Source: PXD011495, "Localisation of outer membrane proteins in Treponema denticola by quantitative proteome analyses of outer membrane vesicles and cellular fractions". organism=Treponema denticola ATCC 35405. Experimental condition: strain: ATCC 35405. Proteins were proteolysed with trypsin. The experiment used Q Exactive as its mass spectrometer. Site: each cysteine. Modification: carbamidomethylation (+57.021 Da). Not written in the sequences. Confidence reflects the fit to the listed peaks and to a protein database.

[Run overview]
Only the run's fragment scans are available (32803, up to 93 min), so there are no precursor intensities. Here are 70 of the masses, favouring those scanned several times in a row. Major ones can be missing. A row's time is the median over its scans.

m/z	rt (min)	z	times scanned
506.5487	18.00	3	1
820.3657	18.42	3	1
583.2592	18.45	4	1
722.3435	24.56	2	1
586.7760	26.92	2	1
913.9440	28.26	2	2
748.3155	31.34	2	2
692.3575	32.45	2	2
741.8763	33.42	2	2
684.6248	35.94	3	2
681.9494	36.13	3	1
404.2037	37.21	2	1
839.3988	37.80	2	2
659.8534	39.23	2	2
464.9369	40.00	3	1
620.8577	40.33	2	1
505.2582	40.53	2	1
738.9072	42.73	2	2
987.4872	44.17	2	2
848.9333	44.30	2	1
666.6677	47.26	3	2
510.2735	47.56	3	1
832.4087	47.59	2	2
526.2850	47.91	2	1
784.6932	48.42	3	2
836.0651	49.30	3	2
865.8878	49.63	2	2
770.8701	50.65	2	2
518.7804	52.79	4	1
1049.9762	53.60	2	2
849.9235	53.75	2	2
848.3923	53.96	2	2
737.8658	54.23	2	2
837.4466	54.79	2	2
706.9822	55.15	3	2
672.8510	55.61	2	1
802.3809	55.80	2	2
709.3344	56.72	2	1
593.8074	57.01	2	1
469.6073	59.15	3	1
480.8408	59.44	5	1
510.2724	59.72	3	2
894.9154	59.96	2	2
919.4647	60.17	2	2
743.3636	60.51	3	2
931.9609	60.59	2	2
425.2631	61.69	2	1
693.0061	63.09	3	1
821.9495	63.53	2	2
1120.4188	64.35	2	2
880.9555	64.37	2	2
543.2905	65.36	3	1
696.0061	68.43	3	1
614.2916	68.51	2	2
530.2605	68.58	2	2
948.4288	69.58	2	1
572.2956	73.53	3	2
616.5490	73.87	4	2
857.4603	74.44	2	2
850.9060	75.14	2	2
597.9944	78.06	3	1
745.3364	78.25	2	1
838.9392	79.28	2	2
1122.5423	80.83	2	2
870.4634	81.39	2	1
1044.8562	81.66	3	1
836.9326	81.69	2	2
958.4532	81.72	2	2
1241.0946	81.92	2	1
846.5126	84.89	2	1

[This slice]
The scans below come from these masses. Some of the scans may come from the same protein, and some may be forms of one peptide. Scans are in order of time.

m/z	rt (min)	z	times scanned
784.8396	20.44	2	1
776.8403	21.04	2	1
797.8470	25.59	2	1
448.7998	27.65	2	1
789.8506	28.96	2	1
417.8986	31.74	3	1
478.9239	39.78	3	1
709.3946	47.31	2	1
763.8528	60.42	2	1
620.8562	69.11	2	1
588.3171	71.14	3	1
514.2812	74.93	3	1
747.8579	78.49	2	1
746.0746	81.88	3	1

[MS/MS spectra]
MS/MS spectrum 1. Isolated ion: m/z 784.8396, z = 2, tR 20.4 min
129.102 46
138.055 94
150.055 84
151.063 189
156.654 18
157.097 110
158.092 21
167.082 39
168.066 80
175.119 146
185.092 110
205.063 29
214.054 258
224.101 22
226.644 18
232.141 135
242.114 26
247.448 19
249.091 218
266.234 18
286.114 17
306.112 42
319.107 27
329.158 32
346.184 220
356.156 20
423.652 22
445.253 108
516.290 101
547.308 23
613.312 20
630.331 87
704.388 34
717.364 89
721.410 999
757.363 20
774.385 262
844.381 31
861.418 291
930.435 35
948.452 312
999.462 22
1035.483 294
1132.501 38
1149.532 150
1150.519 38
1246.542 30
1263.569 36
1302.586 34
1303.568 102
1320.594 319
Peak annotations:
* 175.12 = y1+ +R
* 232.14 = y2+ +G
* 346.18 = y3+ +N
* 445.25 = y4+ +V
* 516.29 = y5+ +A
* 630.33 = y6+ +N
* 717.36 = y7+ +S
* 774.39 = y8+ +G
* 861.42 = y9+ +S
* 948.45 = y10+ +S
* 1035.48 = y11+ +S
* 1149.53 = y12+ +N
* 1263.57 = y13+ +N
* 1320.59 = y14+ +G
* 249.09 = b2+ +TM(+15.99)
* 306.11 = b3+ +G
* 158.09 = y1-NH3+
* 329.16 = y3-NH3+
* 613.31 = y6-NH3+
* 757.36 = y8-NH3+
* 930.44 = y10-H2O+
* 1132.50 = y12-NH3+
* 1246.54 = y13-NH3+
* 1302.59 = y14-H2O+
* 1303.57 = y14-NH3+
* 185.09 = b2-CH4SO+
* 242.11 = b3-CH4SO+
* 356.16 = b4-CH4SO+
* 205.06 = int. M(+15.99)G
* 286.11 = int. GNN
* 319.11 = int. M(+15.99)GN
Likeliest peptide: TM(+15.99)GNNSSSGSNAVNGR, 99%

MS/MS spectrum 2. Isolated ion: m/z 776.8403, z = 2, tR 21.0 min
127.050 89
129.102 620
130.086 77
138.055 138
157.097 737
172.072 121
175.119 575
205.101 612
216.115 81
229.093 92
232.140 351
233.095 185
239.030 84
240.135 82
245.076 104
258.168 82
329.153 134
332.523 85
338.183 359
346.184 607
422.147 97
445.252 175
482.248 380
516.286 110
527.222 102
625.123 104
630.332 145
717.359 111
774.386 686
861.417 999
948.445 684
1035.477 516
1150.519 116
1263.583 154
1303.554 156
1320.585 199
Compared with scan 1, the neutral mass is about 16.00 Da lighter. The peaks in common include that scan's y6+, y7+, y8+, y9+, y10+, y11+, y13+ and y14+. Moved by the same mass: scan 1's b2+ to 233.10.
Peak annotations:
* 175.12 = y1+ +R
* 232.14 = y2+ +G
* 346.18 = y3+ +N
* 445.25 = y4+ +V
* 516.29 = y5+ +A
* 630.33 = y6+ +N
* 717.36 = y7+ +S
* 774.39 = y8+ +G
* 861.42 = y9+ +S
* 948.45 = y10+ +S
* 1035.48 = y11+ +S
* 1263.58 = y13+ +NN
* 1320.59 = y14+ +G
* 233.10 = b2+ +TM
* 329.15 = y3-NH3+
* 205.10 = a2+
* 172.07 = int. GN
* 229.09 = int. NN
Likeliest peptide: TMGNNSSSGSNAVNGR, 99%

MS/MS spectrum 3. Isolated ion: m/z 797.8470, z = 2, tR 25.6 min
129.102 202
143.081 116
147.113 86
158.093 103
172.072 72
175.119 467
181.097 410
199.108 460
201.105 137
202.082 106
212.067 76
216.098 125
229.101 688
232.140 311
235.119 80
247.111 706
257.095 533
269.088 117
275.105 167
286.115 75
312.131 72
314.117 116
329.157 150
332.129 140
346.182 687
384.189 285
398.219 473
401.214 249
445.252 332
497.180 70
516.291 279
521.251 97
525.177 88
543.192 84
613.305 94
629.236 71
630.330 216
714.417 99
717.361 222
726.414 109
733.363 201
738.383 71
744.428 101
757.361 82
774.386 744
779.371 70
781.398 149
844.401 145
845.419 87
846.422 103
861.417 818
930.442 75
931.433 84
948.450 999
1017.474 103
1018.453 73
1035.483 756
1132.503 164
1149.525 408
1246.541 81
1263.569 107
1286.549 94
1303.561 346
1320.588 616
Against scan 1, this peptide measures about 26.01 Da heavier. The peaks in common include scan 1's y7+, y8+, y9+, y10+, y11+, y12+, y13+ and y14+. Moved by the same mass: that scan's b2+ to 275.11, b3+ to 332.13.
Peak annotations:
* 175.12 = y1+ +R
* 232.14 = y2+ +G
* 346.18 = y3+ +N
* 445.25 = y4+ +V
* 516.29 = y5+ +A
* 630.33 = y6+ +N
* 717.36 = y7+ +S
* 774.39 = y8+ +G
* 861.42 = y9+ +S
* 948.45 = y10+ +S
* 1035.48 = y11+ +S
* 1149.53 = y12+ +N
* 1263.57 = y13+ +N
* 1320.59 = y14+ +G
* 275.11 = b2+ +(+26.02)-TM(+15.99)
* 332.13 = b3+ +G
* 158.09 = y1-NH3+
* 329.16 = y3-NH3+
* 613.31 = y6-NH3+
* 757.36 = y8-NH3+
* 930.44 = y10-H2O+
* 1017.47 = y11-H2O+
* 1018.45 = y11-NH3+
* 1132.50 = y12-NH3+
* 1246.54 = y13-NH3+
* 1303.56 = y14-NH3+
* 257.10 = b2-H2O+
* 314.12 = b3-H2O+
* 543.19 = b5-NH3+
* 629.24 = b6-H2O+
* 247.11 = a2+
* 172.07 = int. GN
* 202.08 = int. NS
* 286.12 = int. GNN
Likeliest peptide: (+26.02)-TM(+15.99)GNNSSSGSNAVNGR, 85%

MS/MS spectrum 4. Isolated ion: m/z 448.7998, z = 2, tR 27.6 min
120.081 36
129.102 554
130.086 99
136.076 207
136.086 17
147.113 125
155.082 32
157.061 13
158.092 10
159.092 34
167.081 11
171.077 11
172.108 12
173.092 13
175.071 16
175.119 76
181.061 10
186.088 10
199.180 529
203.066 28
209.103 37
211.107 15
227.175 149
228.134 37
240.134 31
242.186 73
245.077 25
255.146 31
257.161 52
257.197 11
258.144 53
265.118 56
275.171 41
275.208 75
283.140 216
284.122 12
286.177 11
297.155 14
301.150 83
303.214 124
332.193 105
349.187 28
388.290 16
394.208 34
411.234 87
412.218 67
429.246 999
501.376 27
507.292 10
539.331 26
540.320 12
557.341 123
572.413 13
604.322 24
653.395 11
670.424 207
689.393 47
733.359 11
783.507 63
Peak annotations:
* 147.11 = y1+ +K
* 275.17 = y2+ +Q
* 332.19 = y3+ +G
* 429.25 = y4+ +P
* 557.34 = y5+ +K
* 670.42 = y6+ +L
* 783.51 = y7+ +I
* 227.18 = b2+ +II
* 129.10 = y1-H2O+
* 130.09 = y1-NH3+
* 257.16 = y2-H2O+
* 258.14 = y2-NH3+
* 411.23 = y4-H2O+
* 412.22 = y4-NH3+
* 653.40 = y6-NH3+
* 199.18 = a2+
* 155.08 = int. PG
* 158.09 = int. GQ-CO
* 186.09 = int. GQ
* 242.19 = int. LK
* 283.14 = int. PGQ
Likeliest peptide: IILKPGQK, 99%

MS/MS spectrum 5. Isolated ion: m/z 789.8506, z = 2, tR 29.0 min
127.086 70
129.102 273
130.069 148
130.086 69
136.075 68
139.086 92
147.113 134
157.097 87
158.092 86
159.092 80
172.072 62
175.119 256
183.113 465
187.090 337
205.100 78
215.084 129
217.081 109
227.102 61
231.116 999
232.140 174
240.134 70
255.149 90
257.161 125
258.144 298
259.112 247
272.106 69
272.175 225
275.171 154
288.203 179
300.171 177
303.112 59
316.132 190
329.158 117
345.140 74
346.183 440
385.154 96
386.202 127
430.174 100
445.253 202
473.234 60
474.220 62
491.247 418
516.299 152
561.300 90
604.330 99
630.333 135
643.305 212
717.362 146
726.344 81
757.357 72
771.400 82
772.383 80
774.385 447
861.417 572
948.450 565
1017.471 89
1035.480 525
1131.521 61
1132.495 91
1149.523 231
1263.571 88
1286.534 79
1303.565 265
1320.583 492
Against scan 3, this peptide measures about 15.99 Da lighter. Shared peaks include scan 3's y7+, y8+, y9+, y10+, y11+, y12+, y13+ and y14+. Moved by the same mass: that scan's b2+ to 259.11, b3+ to 316.13.
Peak annotations:
* 175.12 = y1+ +R
* 232.14 = y2+ +G
* 346.18 = y3+ +N
* 445.25 = y4+ +V
* 630.33 = y6+ +NA
* 717.36 = y7+ +S
* 774.39 = y8+ +G
* 861.42 = y9+ +S
* 948.45 = y10+ +S
* 1035.48 = y11+ +S
* 1149.52 = y12+ +N
* 1263.57 = y13+ +N
* 1320.58 = y14+ +G
* 259.11 = b2+ +(+26.02)-TM
* 316.13 = b3+ +G
* 430.17 = b4+ +N
* 158.09 = y1-NH3+
* 329.16 = y3-NH3+
* 757.36 = y8-NH3+
* 1017.47 = y11-H2O+
* 1131.52 = y12-H2O+
* 1132.50 = y12-NH3+
* 1303.57 = y14-NH3+
* 231.12 = a2+
* 172.07 = int. GN
* 303.11 = int. MGN
Likeliest peptide: (+26.02)-TMGNNSSSGSNAVNGR, 75%

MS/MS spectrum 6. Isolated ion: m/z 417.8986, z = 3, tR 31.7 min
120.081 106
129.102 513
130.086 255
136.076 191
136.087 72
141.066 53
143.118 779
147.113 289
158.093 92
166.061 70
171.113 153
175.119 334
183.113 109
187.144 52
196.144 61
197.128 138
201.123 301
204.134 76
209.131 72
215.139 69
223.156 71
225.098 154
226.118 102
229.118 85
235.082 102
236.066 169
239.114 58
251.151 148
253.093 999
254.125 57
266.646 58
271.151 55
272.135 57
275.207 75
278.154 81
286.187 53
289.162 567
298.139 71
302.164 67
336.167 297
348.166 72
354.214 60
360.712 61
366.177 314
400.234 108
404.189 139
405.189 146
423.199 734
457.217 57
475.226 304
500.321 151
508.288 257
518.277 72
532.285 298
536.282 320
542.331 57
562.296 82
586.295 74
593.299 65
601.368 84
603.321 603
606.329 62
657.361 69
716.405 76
Peak annotations:
* 147.11 = y1+ +K
* 209.13 = y3++ +NR
* 532.29 = y4+ +D
* 266.65 = y4++
* 603.32 = y5+ +A
* 302.16 = y5++
* 716.41 = y6+ +I
* 253.09 = b2+ +DH
* 366.18 = b3+ +I
* 423.20 = b4+ +G
* 536.28 = b5+ +L
* 129.10 = y1-H2O+
* 130.09 = y1-NH3+
* 286.19 = y2-NH3+
* 400.23 = y3-NH3+
* 586.30 = y5-NH3+
* 235.08 = b2-H2O+
* 348.17 = b3-H2O+
* 405.19 = b4-H2O+
* 518.28 = b5-H2O+
* 225.10 = a2+
* 508.29 = a5+
* 143.12 = int. IG-CO
* 171.11 = int. IG
* 223.16 = int. HI-CO
* 251.15 = int. HI
* 271.15 = int. NR
* 457.22 = int. ADNR
Likeliest peptide: DHIGLIADNRK, 99%

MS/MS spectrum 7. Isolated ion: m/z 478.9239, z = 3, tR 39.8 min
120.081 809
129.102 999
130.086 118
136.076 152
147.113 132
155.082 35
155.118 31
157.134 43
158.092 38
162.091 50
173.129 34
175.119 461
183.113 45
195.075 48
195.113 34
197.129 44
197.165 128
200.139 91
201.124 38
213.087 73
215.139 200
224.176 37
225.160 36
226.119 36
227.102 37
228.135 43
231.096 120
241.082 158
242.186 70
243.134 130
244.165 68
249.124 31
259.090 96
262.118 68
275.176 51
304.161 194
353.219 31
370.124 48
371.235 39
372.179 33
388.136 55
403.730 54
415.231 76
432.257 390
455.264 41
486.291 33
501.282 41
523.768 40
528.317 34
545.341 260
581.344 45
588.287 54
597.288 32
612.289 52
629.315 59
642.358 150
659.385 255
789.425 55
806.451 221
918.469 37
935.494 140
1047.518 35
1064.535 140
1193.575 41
Peak annotations:
* 175.12 = y1+ +R
* 304.16 = y2+ +E
* 432.26 = y3+ +K
* 545.34 = y4+ +L
* 659.39 = y5+ +N
* 806.45 = y6+ +F
* 403.73 = y6++
* 935.49 = y7+ +E
* 1064.54 = y8+ +E
* 1193.58 = y9+ +E
* 597.29 = y9++
* 242.19 = b2+ +KL
* 629.32 = b5+ +EEE
* 158.09 = y1-NH3+
* 415.23 = y3-NH3+
* 528.32 = y4-NH3+
* 642.36 = y5-NH3+
* 789.43 = y6-NH3+
* 918.47 = y7-NH3+
* 1047.52 = y8-NH3+
* 523.77 = y8-H2O++
* 588.29 = y9-H2O++
* 224.18 = b2-H2O+
* 225.16 = b2-NH3+
* 353.22 = b3-H2O+
* 612.29 = b5-NH3+
* 200.14 = int. NL-CO
* 215.14 = int. LE-CO
* 228.14 = int. NL
* 231.10 = int. EE-CO
* 241.08 = int. EE-H2O
* 243.13 = int. LE
* 259.09 = int. EE
* 262.12 = int. FN
* 370.12 = int. EEE-H2O
* 372.18 = int. LEE
* 388.14 = int. EEE
* 120.08 = immonium F
Likeliest peptide: KLEEEFNLKER, 99%

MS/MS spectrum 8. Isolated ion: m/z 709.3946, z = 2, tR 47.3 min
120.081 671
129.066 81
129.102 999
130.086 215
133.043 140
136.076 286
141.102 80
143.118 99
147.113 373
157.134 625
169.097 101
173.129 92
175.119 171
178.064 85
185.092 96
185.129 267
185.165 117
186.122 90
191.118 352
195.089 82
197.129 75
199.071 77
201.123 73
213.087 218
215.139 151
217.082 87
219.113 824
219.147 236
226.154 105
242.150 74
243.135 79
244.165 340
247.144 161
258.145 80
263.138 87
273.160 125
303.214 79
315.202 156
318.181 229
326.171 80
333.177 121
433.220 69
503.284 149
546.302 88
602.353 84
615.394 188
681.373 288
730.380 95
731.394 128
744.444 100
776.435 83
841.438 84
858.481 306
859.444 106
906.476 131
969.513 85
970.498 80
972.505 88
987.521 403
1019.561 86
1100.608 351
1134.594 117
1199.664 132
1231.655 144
Peak annotations:
* 147.11 = y1+ +K
* 303.21 = y2+ +R
* 615.39 = y5+ +AQI
* 858.48 = y7+ +NE
* 987.52 = y8+ +E
* 1100.61 = y9+ +L
* 1199.66 = y10+ +V
* 219.11 = b2+ +FA
* 318.18 = b3+ +V
* 129.10 = y1-H2O+
* 130.09 = y1-NH3+
* 969.51 = y8-H2O+
* 970.50 = y8-NH3+
* 191.12 = a2+
* 120.08 = immonium F
Likeliest peptide: FAVLENEAQIRK, 99%

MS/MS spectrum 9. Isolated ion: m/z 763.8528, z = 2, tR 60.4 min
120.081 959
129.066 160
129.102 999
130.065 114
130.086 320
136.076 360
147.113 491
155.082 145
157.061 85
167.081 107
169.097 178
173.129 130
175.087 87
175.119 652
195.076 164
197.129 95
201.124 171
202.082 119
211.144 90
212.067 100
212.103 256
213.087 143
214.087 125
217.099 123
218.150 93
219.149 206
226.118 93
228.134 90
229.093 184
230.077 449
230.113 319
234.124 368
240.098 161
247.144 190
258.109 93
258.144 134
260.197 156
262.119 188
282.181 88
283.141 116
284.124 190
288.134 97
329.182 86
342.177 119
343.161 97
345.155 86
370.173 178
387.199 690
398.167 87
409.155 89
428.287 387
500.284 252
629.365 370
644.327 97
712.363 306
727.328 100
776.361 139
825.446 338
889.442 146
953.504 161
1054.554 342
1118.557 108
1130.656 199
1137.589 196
Peak annotations:
* 175.12 = y1+ +R
* 387.20 = y3+ +PD
* 500.28 = y4+ +L
* 776.36 = y6+ +M(+15.99)E
* 889.44 = y7+ +L
* 1118.56 = y9+ +TQ
* 262.12 = b2+ +NF
* 409.16 = b3+ +M(+15.99)
* 370.17 = y3-NH3+
* 712.36 = y6-CH4SO+
* 825.45 = y7-CH4SO+
* 953.50 = y8-CH4SO+
* 1054.55 = y9-CH4SO+
* 345.16 = b3-CH4SO+
* 234.12 = a2+
* 120.08 = immonium F
Likeliest peptide: NFM(+15.99)TQLM(+15.99)ELPDR, 99%

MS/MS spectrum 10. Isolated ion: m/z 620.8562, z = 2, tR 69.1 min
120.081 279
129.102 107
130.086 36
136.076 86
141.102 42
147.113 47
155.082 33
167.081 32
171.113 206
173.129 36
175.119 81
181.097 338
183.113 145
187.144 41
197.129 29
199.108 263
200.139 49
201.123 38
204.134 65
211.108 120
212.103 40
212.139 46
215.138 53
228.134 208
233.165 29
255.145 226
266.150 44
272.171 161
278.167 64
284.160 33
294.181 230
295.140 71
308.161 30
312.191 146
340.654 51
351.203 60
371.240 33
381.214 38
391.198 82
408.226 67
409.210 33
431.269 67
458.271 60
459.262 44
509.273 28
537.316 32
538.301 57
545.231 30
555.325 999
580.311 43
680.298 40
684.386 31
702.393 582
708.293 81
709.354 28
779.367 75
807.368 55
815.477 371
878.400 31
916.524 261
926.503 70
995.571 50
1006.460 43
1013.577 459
Peak annotations:
* 175.12 = y1+ +R
* 272.17 = y2+ +P
* 371.24 = y3+ +V
* 458.27 = y4+ +S
* 555.33 = y5+ +P
* 278.17 = y5++
* 702.39 = y6+ +F
* 815.48 = y7+ +L
* 916.52 = y8+ +T
* 1013.58 = y9+ +P
* 228.13 = b2+ +IN
* 255.15 = y2-NH3+
* 537.32 = y5-H2O+
* 538.30 = y5-NH3+
* 684.39 = y6-H2O+
* 995.57 = y9-H2O+
* 211.11 = b2-NH3+
* 308.16 = b3-NH3+
* 408.23 = b4-H2O+
* 409.21 = b4-NH3+
* 200.14 = a2+
* 171.11 = int. PT-CO
* 181.10 = int. PT-H2O
* 187.14 = int. TL-CO
* 197.13 = int. VP
* 199.11 = int. PT
* 212.10 = int. NP
* 215.14 = int. TL
* 266.15 = int. PSV-H2O
* 284.16 = int. PSV
* 294.18 = int. PTL-H2O
* 312.19 = int. PTL
* 381.21 = int. PSVP
* 459.26 = int. PTLF
* 120.08 = immonium F
Likeliest peptide: INPTLFPSVPR, 99%
Probable second peptide in the scan: DSGREYVAQFEASAFGK (3+, m/z 621.30): y1+ 147.11, y2+ 204.13, y3+ 351.20, y5+ 509.27, b5+ 545.23, y6+ 580.31, b6+ 708.29, y7+ 709.35, b8+ 878.40, b9+ 1006.46

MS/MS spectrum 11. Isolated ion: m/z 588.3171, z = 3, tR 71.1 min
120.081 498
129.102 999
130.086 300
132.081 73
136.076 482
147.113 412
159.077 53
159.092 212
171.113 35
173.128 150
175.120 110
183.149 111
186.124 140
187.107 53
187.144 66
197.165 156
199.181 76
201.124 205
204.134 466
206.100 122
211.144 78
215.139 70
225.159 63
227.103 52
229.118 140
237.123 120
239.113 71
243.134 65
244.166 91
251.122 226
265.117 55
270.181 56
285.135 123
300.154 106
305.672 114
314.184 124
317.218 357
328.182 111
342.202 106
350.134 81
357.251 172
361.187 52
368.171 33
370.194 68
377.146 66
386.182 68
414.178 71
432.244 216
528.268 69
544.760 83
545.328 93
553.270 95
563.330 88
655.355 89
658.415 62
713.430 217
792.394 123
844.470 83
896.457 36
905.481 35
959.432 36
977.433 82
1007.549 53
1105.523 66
Peak annotations:
* 147.11 = y1+ +K
* 204.13 = y2+ +G
* 317.22 = y3+ +L
* 432.24 = y4+ +D
* 545.33 = y5+ +I
* 658.42 = y6+ +I
* 844.47 = y8+ +AD
* 1007.55 = y9+ +Y
* 655.36 = b5+
* 328.18 = b5++
* 1105.52 = b9+
* 553.27 = b9++
* 129.10 = y1-H2O+
* 130.09 = y1-NH3+
* 186.12 = y2-H2O+
* 187.11 = y2-NH3+
* 225.16 = b2-NH3+
* 370.19 = b6-NH3++
* 544.76 = b9-NH3++
* 171.11 = int. LG
* 201.12 = int. DI-CO
* 215.14 = int. IE-CO
* 229.12 = int. DI
* 237.12 = int. TY-CO
* 239.11 = int. HT
* 243.13 = int. IE
* 265.12 = int. TY
* 285.14 = int. FH
* 300.15 = int. ADI
* 342.20 = int. DII
* 350.13 = int. YAD
* 368.17 = int. FHT-H2O
* 386.18 = int. FHT
* 414.18 = int. EFH
* 120.08 = immonium F
* 136.08 = immonium Y
Likeliest peptide: KIEFHTYADIIDLGK, 99%

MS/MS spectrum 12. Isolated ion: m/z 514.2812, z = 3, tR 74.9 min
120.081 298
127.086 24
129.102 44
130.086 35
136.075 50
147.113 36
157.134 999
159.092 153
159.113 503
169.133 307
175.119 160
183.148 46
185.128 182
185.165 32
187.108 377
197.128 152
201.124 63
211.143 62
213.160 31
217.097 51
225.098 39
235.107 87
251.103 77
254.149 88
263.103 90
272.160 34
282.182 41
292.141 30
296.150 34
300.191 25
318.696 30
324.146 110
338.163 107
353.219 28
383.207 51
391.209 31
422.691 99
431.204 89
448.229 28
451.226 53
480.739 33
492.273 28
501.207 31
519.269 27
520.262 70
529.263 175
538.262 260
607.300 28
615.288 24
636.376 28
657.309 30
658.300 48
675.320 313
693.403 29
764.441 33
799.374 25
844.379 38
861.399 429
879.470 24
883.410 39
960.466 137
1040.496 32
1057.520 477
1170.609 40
Peak annotations:
* 175.12 = y1+ +R
* 451.23 = y3+ +FE
* 538.26 = y4+ +S
* 675.32 = y5+ +H
* 338.16 = y5++
* 861.40 = y6+ +W
* 431.20 = y6++
* 960.47 = y7+ +V
* 480.74 = y7++
* 1057.52 = y8+ +P
* 529.26 = y8++
* 1170.61 = y9+ +L
* 185.13 = b2+ +AI
* 272.16 = b3+ +S
* 657.31 = y5-H2O+
* 658.30 = y5-NH3+
* 844.38 = y6-NH3+
* 422.69 = y6-NH3++
* 1040.50 = y8-NH3+
* 520.26 = y8-H2O++
* 254.15 = b3-H2O+
* 353.22 = b4-H2O+
* 157.13 = a2+
* 159.11 = int. SV-CO
* 169.13 = int. PV-CO
* 183.15 = int. LP-CO
* 185.17 = int. VL-CO
* 187.11 = int. SV
* 197.13 = int. PV
* 201.12 = int. IS
* 211.14 = int. LP
* 213.16 = int. VL
* 217.10 = int. SF-H2O
* 225.10 = int. HS
* 235.11 = int. SF
* 282.18 = int. ISV-H2O
* 296.15 = int. WH-CO
* 300.19 = int. ISV
* 324.15 = int. WH
* 383.21 = int. PVW
* 501.21 = int. HSFE
* 607.30 = int. PVWHS
* 120.08 = immonium F
* 159.09 = immonium W
Likeliest peptide: AISVLPVWHSFER, 99%

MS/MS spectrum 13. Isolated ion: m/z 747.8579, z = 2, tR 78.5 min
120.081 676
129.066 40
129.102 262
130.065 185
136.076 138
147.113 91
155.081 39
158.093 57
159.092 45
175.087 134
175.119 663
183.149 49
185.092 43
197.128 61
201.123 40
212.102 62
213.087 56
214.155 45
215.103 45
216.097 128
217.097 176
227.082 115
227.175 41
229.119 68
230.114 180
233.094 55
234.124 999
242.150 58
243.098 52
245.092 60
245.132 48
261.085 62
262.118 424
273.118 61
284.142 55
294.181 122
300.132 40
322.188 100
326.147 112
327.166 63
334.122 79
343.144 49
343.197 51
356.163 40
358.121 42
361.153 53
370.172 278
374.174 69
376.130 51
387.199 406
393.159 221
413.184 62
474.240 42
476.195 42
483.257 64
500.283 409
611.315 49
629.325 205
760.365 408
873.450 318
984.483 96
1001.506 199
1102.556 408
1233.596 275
Relative to scan 9, the neutral mass is about 31.99 Da lighter. Shared peaks include that scan's b2+, y1+, y3+ and y4+.
Peak annotations:
* 175.12 = y1+ +R
* 387.20 = y3+ +PD
* 500.28 = y4+ +L
* 629.33 = y5+ +E
* 760.37 = y6+ +M
* 873.45 = y7+ +L
* 1001.51 = y8+ +Q
* 1102.56 = y9+ +T
* 1233.60 = y10+ +M
* 262.12 = b2+ +NF
* 393.16 = b3+ +M
* 158.09 = y1-NH3+
* 273.12 = y2-NH3+
* 370.17 = y3-NH3+
* 483.26 = y4-NH3+
* 611.32 = y5-H2O+
* 984.48 = y8-NH3+
* 245.09 = b2-NH3+
* 376.13 = b3-NH3+
* 476.20 = b4-H2O+
* 234.12 = a2+
* 185.09 = int. PD-CO
* 212.10 = int. TQ-H2O
* 213.09 = int. PD
* 214.16 = int. QL-CO
* 230.11 = int. TQ
* 233.09 = int. MT
* 242.15 = int. QL
* 245.13 = int. LM
* 343.14 = int. MTQ-H2O
* 343.20 = int. TQL
* 356.16 = int. LME-H2O
* 361.15 = int. MTQ
* 374.17 = int. LME
* 474.24 = int. MTQL
* 120.08 = immonium F
Likeliest peptide: NFMTQLMELPDR, 99%

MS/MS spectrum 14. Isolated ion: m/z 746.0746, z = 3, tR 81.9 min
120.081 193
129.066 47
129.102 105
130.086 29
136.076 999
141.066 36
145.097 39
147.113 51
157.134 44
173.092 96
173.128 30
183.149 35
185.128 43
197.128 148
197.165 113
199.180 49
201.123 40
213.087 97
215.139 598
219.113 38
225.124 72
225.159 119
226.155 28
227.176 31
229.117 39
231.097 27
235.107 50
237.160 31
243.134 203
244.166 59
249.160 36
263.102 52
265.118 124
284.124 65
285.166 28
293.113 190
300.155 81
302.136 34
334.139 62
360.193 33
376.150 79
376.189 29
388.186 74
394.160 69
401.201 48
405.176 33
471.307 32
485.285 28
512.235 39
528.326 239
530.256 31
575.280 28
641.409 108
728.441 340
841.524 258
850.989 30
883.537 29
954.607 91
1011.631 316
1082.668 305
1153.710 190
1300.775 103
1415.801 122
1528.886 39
Peak annotations:
* 147.11 = y1+ +K
* 244.17 = y2+ +P
* 471.31 = y4+ +AR
* 528.33 = y5+ +G
* 641.41 = y6+ +I
* 728.44 = y7+ +S
* 841.52 = y8+ +L
* 954.61 = y9+ +L
* 1011.63 = y10+ +G
* 1082.67 = y11+ +A
* 1153.71 = y12+ +A
* 1300.78 = y13+ +F
* 1415.80 = y14+ +D
* 1528.89 = y15+ +L
* 850.99 = y17++ +TA
* 243.13 = b2+ +EL
* 129.10 = y1-H2O+
* 130.09 = y1-NH3+
* 226.16 = y2-H2O+
* 225.12 = b2-H2O+
* 388.19 = b3-H2O+
* 215.14 = a2+
* 129.07 = int. AG
* 145.10 = int. TA-CO
* 157.13 = int. AL-CO
* 173.09 = int. TA
* 173.13 = int. LS-CO
* 185.13 = int. AL
* 199.18 = int. LL-CO
* 201.12 = int. LS
* 213.09 = int. ET-H2O
* 219.11 = int. FA
* 227.18 = int. LL
* 229.12 = int. LD
* 231.10 = int. ET
* 235.11 = int. DF-CO
* 263.10 = int. DF
* 265.12 = int. YE-CO
* 284.12 = int. ETA-H2O
* 285.17 = int. GAR
* 293.11 = int. YE
* 300.16 = int. ALD
* 302.14 = int. ETA
* 334.14 = int. DFA
* 376.15 = int. YET-H2O
* 376.19 = int. LDF
* 394.16 = int. YET
* 401.20 = int. TALD
* 405.18 = int. DFAA
* 120.08 = immonium F
* 136.08 = immonium Y
Likeliest peptide: ELYETALDFAAGLLSIGARPK at M+1, 99%

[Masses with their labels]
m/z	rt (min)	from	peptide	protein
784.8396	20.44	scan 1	TM(+15.99)GNNSSSGSNAVNGR	prcA
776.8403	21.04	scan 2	TMGNNSSSGSNAVNGR	prcA
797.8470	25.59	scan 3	(+26.02)-TM(+15.99)GNNSSSGSNAVNGR	prcA
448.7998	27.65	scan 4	IILKPGQK	AMP-binding enzyme family protein (Q73LX0)
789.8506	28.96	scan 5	(+26.02)-TMGNNSSSGSNAVNGR (uncertain)	prcA, if the peptide is right
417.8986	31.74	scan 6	DHIGLIADNRK	AMP-binding enzyme family protein (Q73LX0)
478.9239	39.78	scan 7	KLEEEFNLKER	AMP-binding enzyme family protein (Q73LX0)
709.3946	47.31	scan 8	FAVLENEAQIRK	AMP-binding enzyme family protein (Q73LX0)
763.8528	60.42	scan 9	NFM(+15.99)TQLM(+15.99)ELPDR	AMP-binding enzyme family protein (Q73LX0)
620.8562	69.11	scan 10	INPTLFPSVPR	AMP-binding enzyme family protein (Q73LX0)
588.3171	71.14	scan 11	KIEFHTYADIIDLGK	AMP-binding enzyme family protein (Q73LX0)
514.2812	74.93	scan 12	AISVLPVWHSFER	AMP-binding enzyme family protein (Q73LX0)
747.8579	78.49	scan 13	NFMTQLMELPDR	AMP-binding enzyme family protein (Q73LX0)
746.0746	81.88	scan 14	ELYETALDFAAGLLSIGARPK at M+1	AMP-binding enzyme family protein (Q73LX0)

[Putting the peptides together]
- Scans 4, 6, 7, 8, 9, 10, 11, 12, 13 and 14: 9 peptides of AMP-binding enzyme family protein (TDE_1742, Q73LX0). These scans cover residues 41-72, 111-122, 146-171, 215-247 and 277-287 of its 641 residues.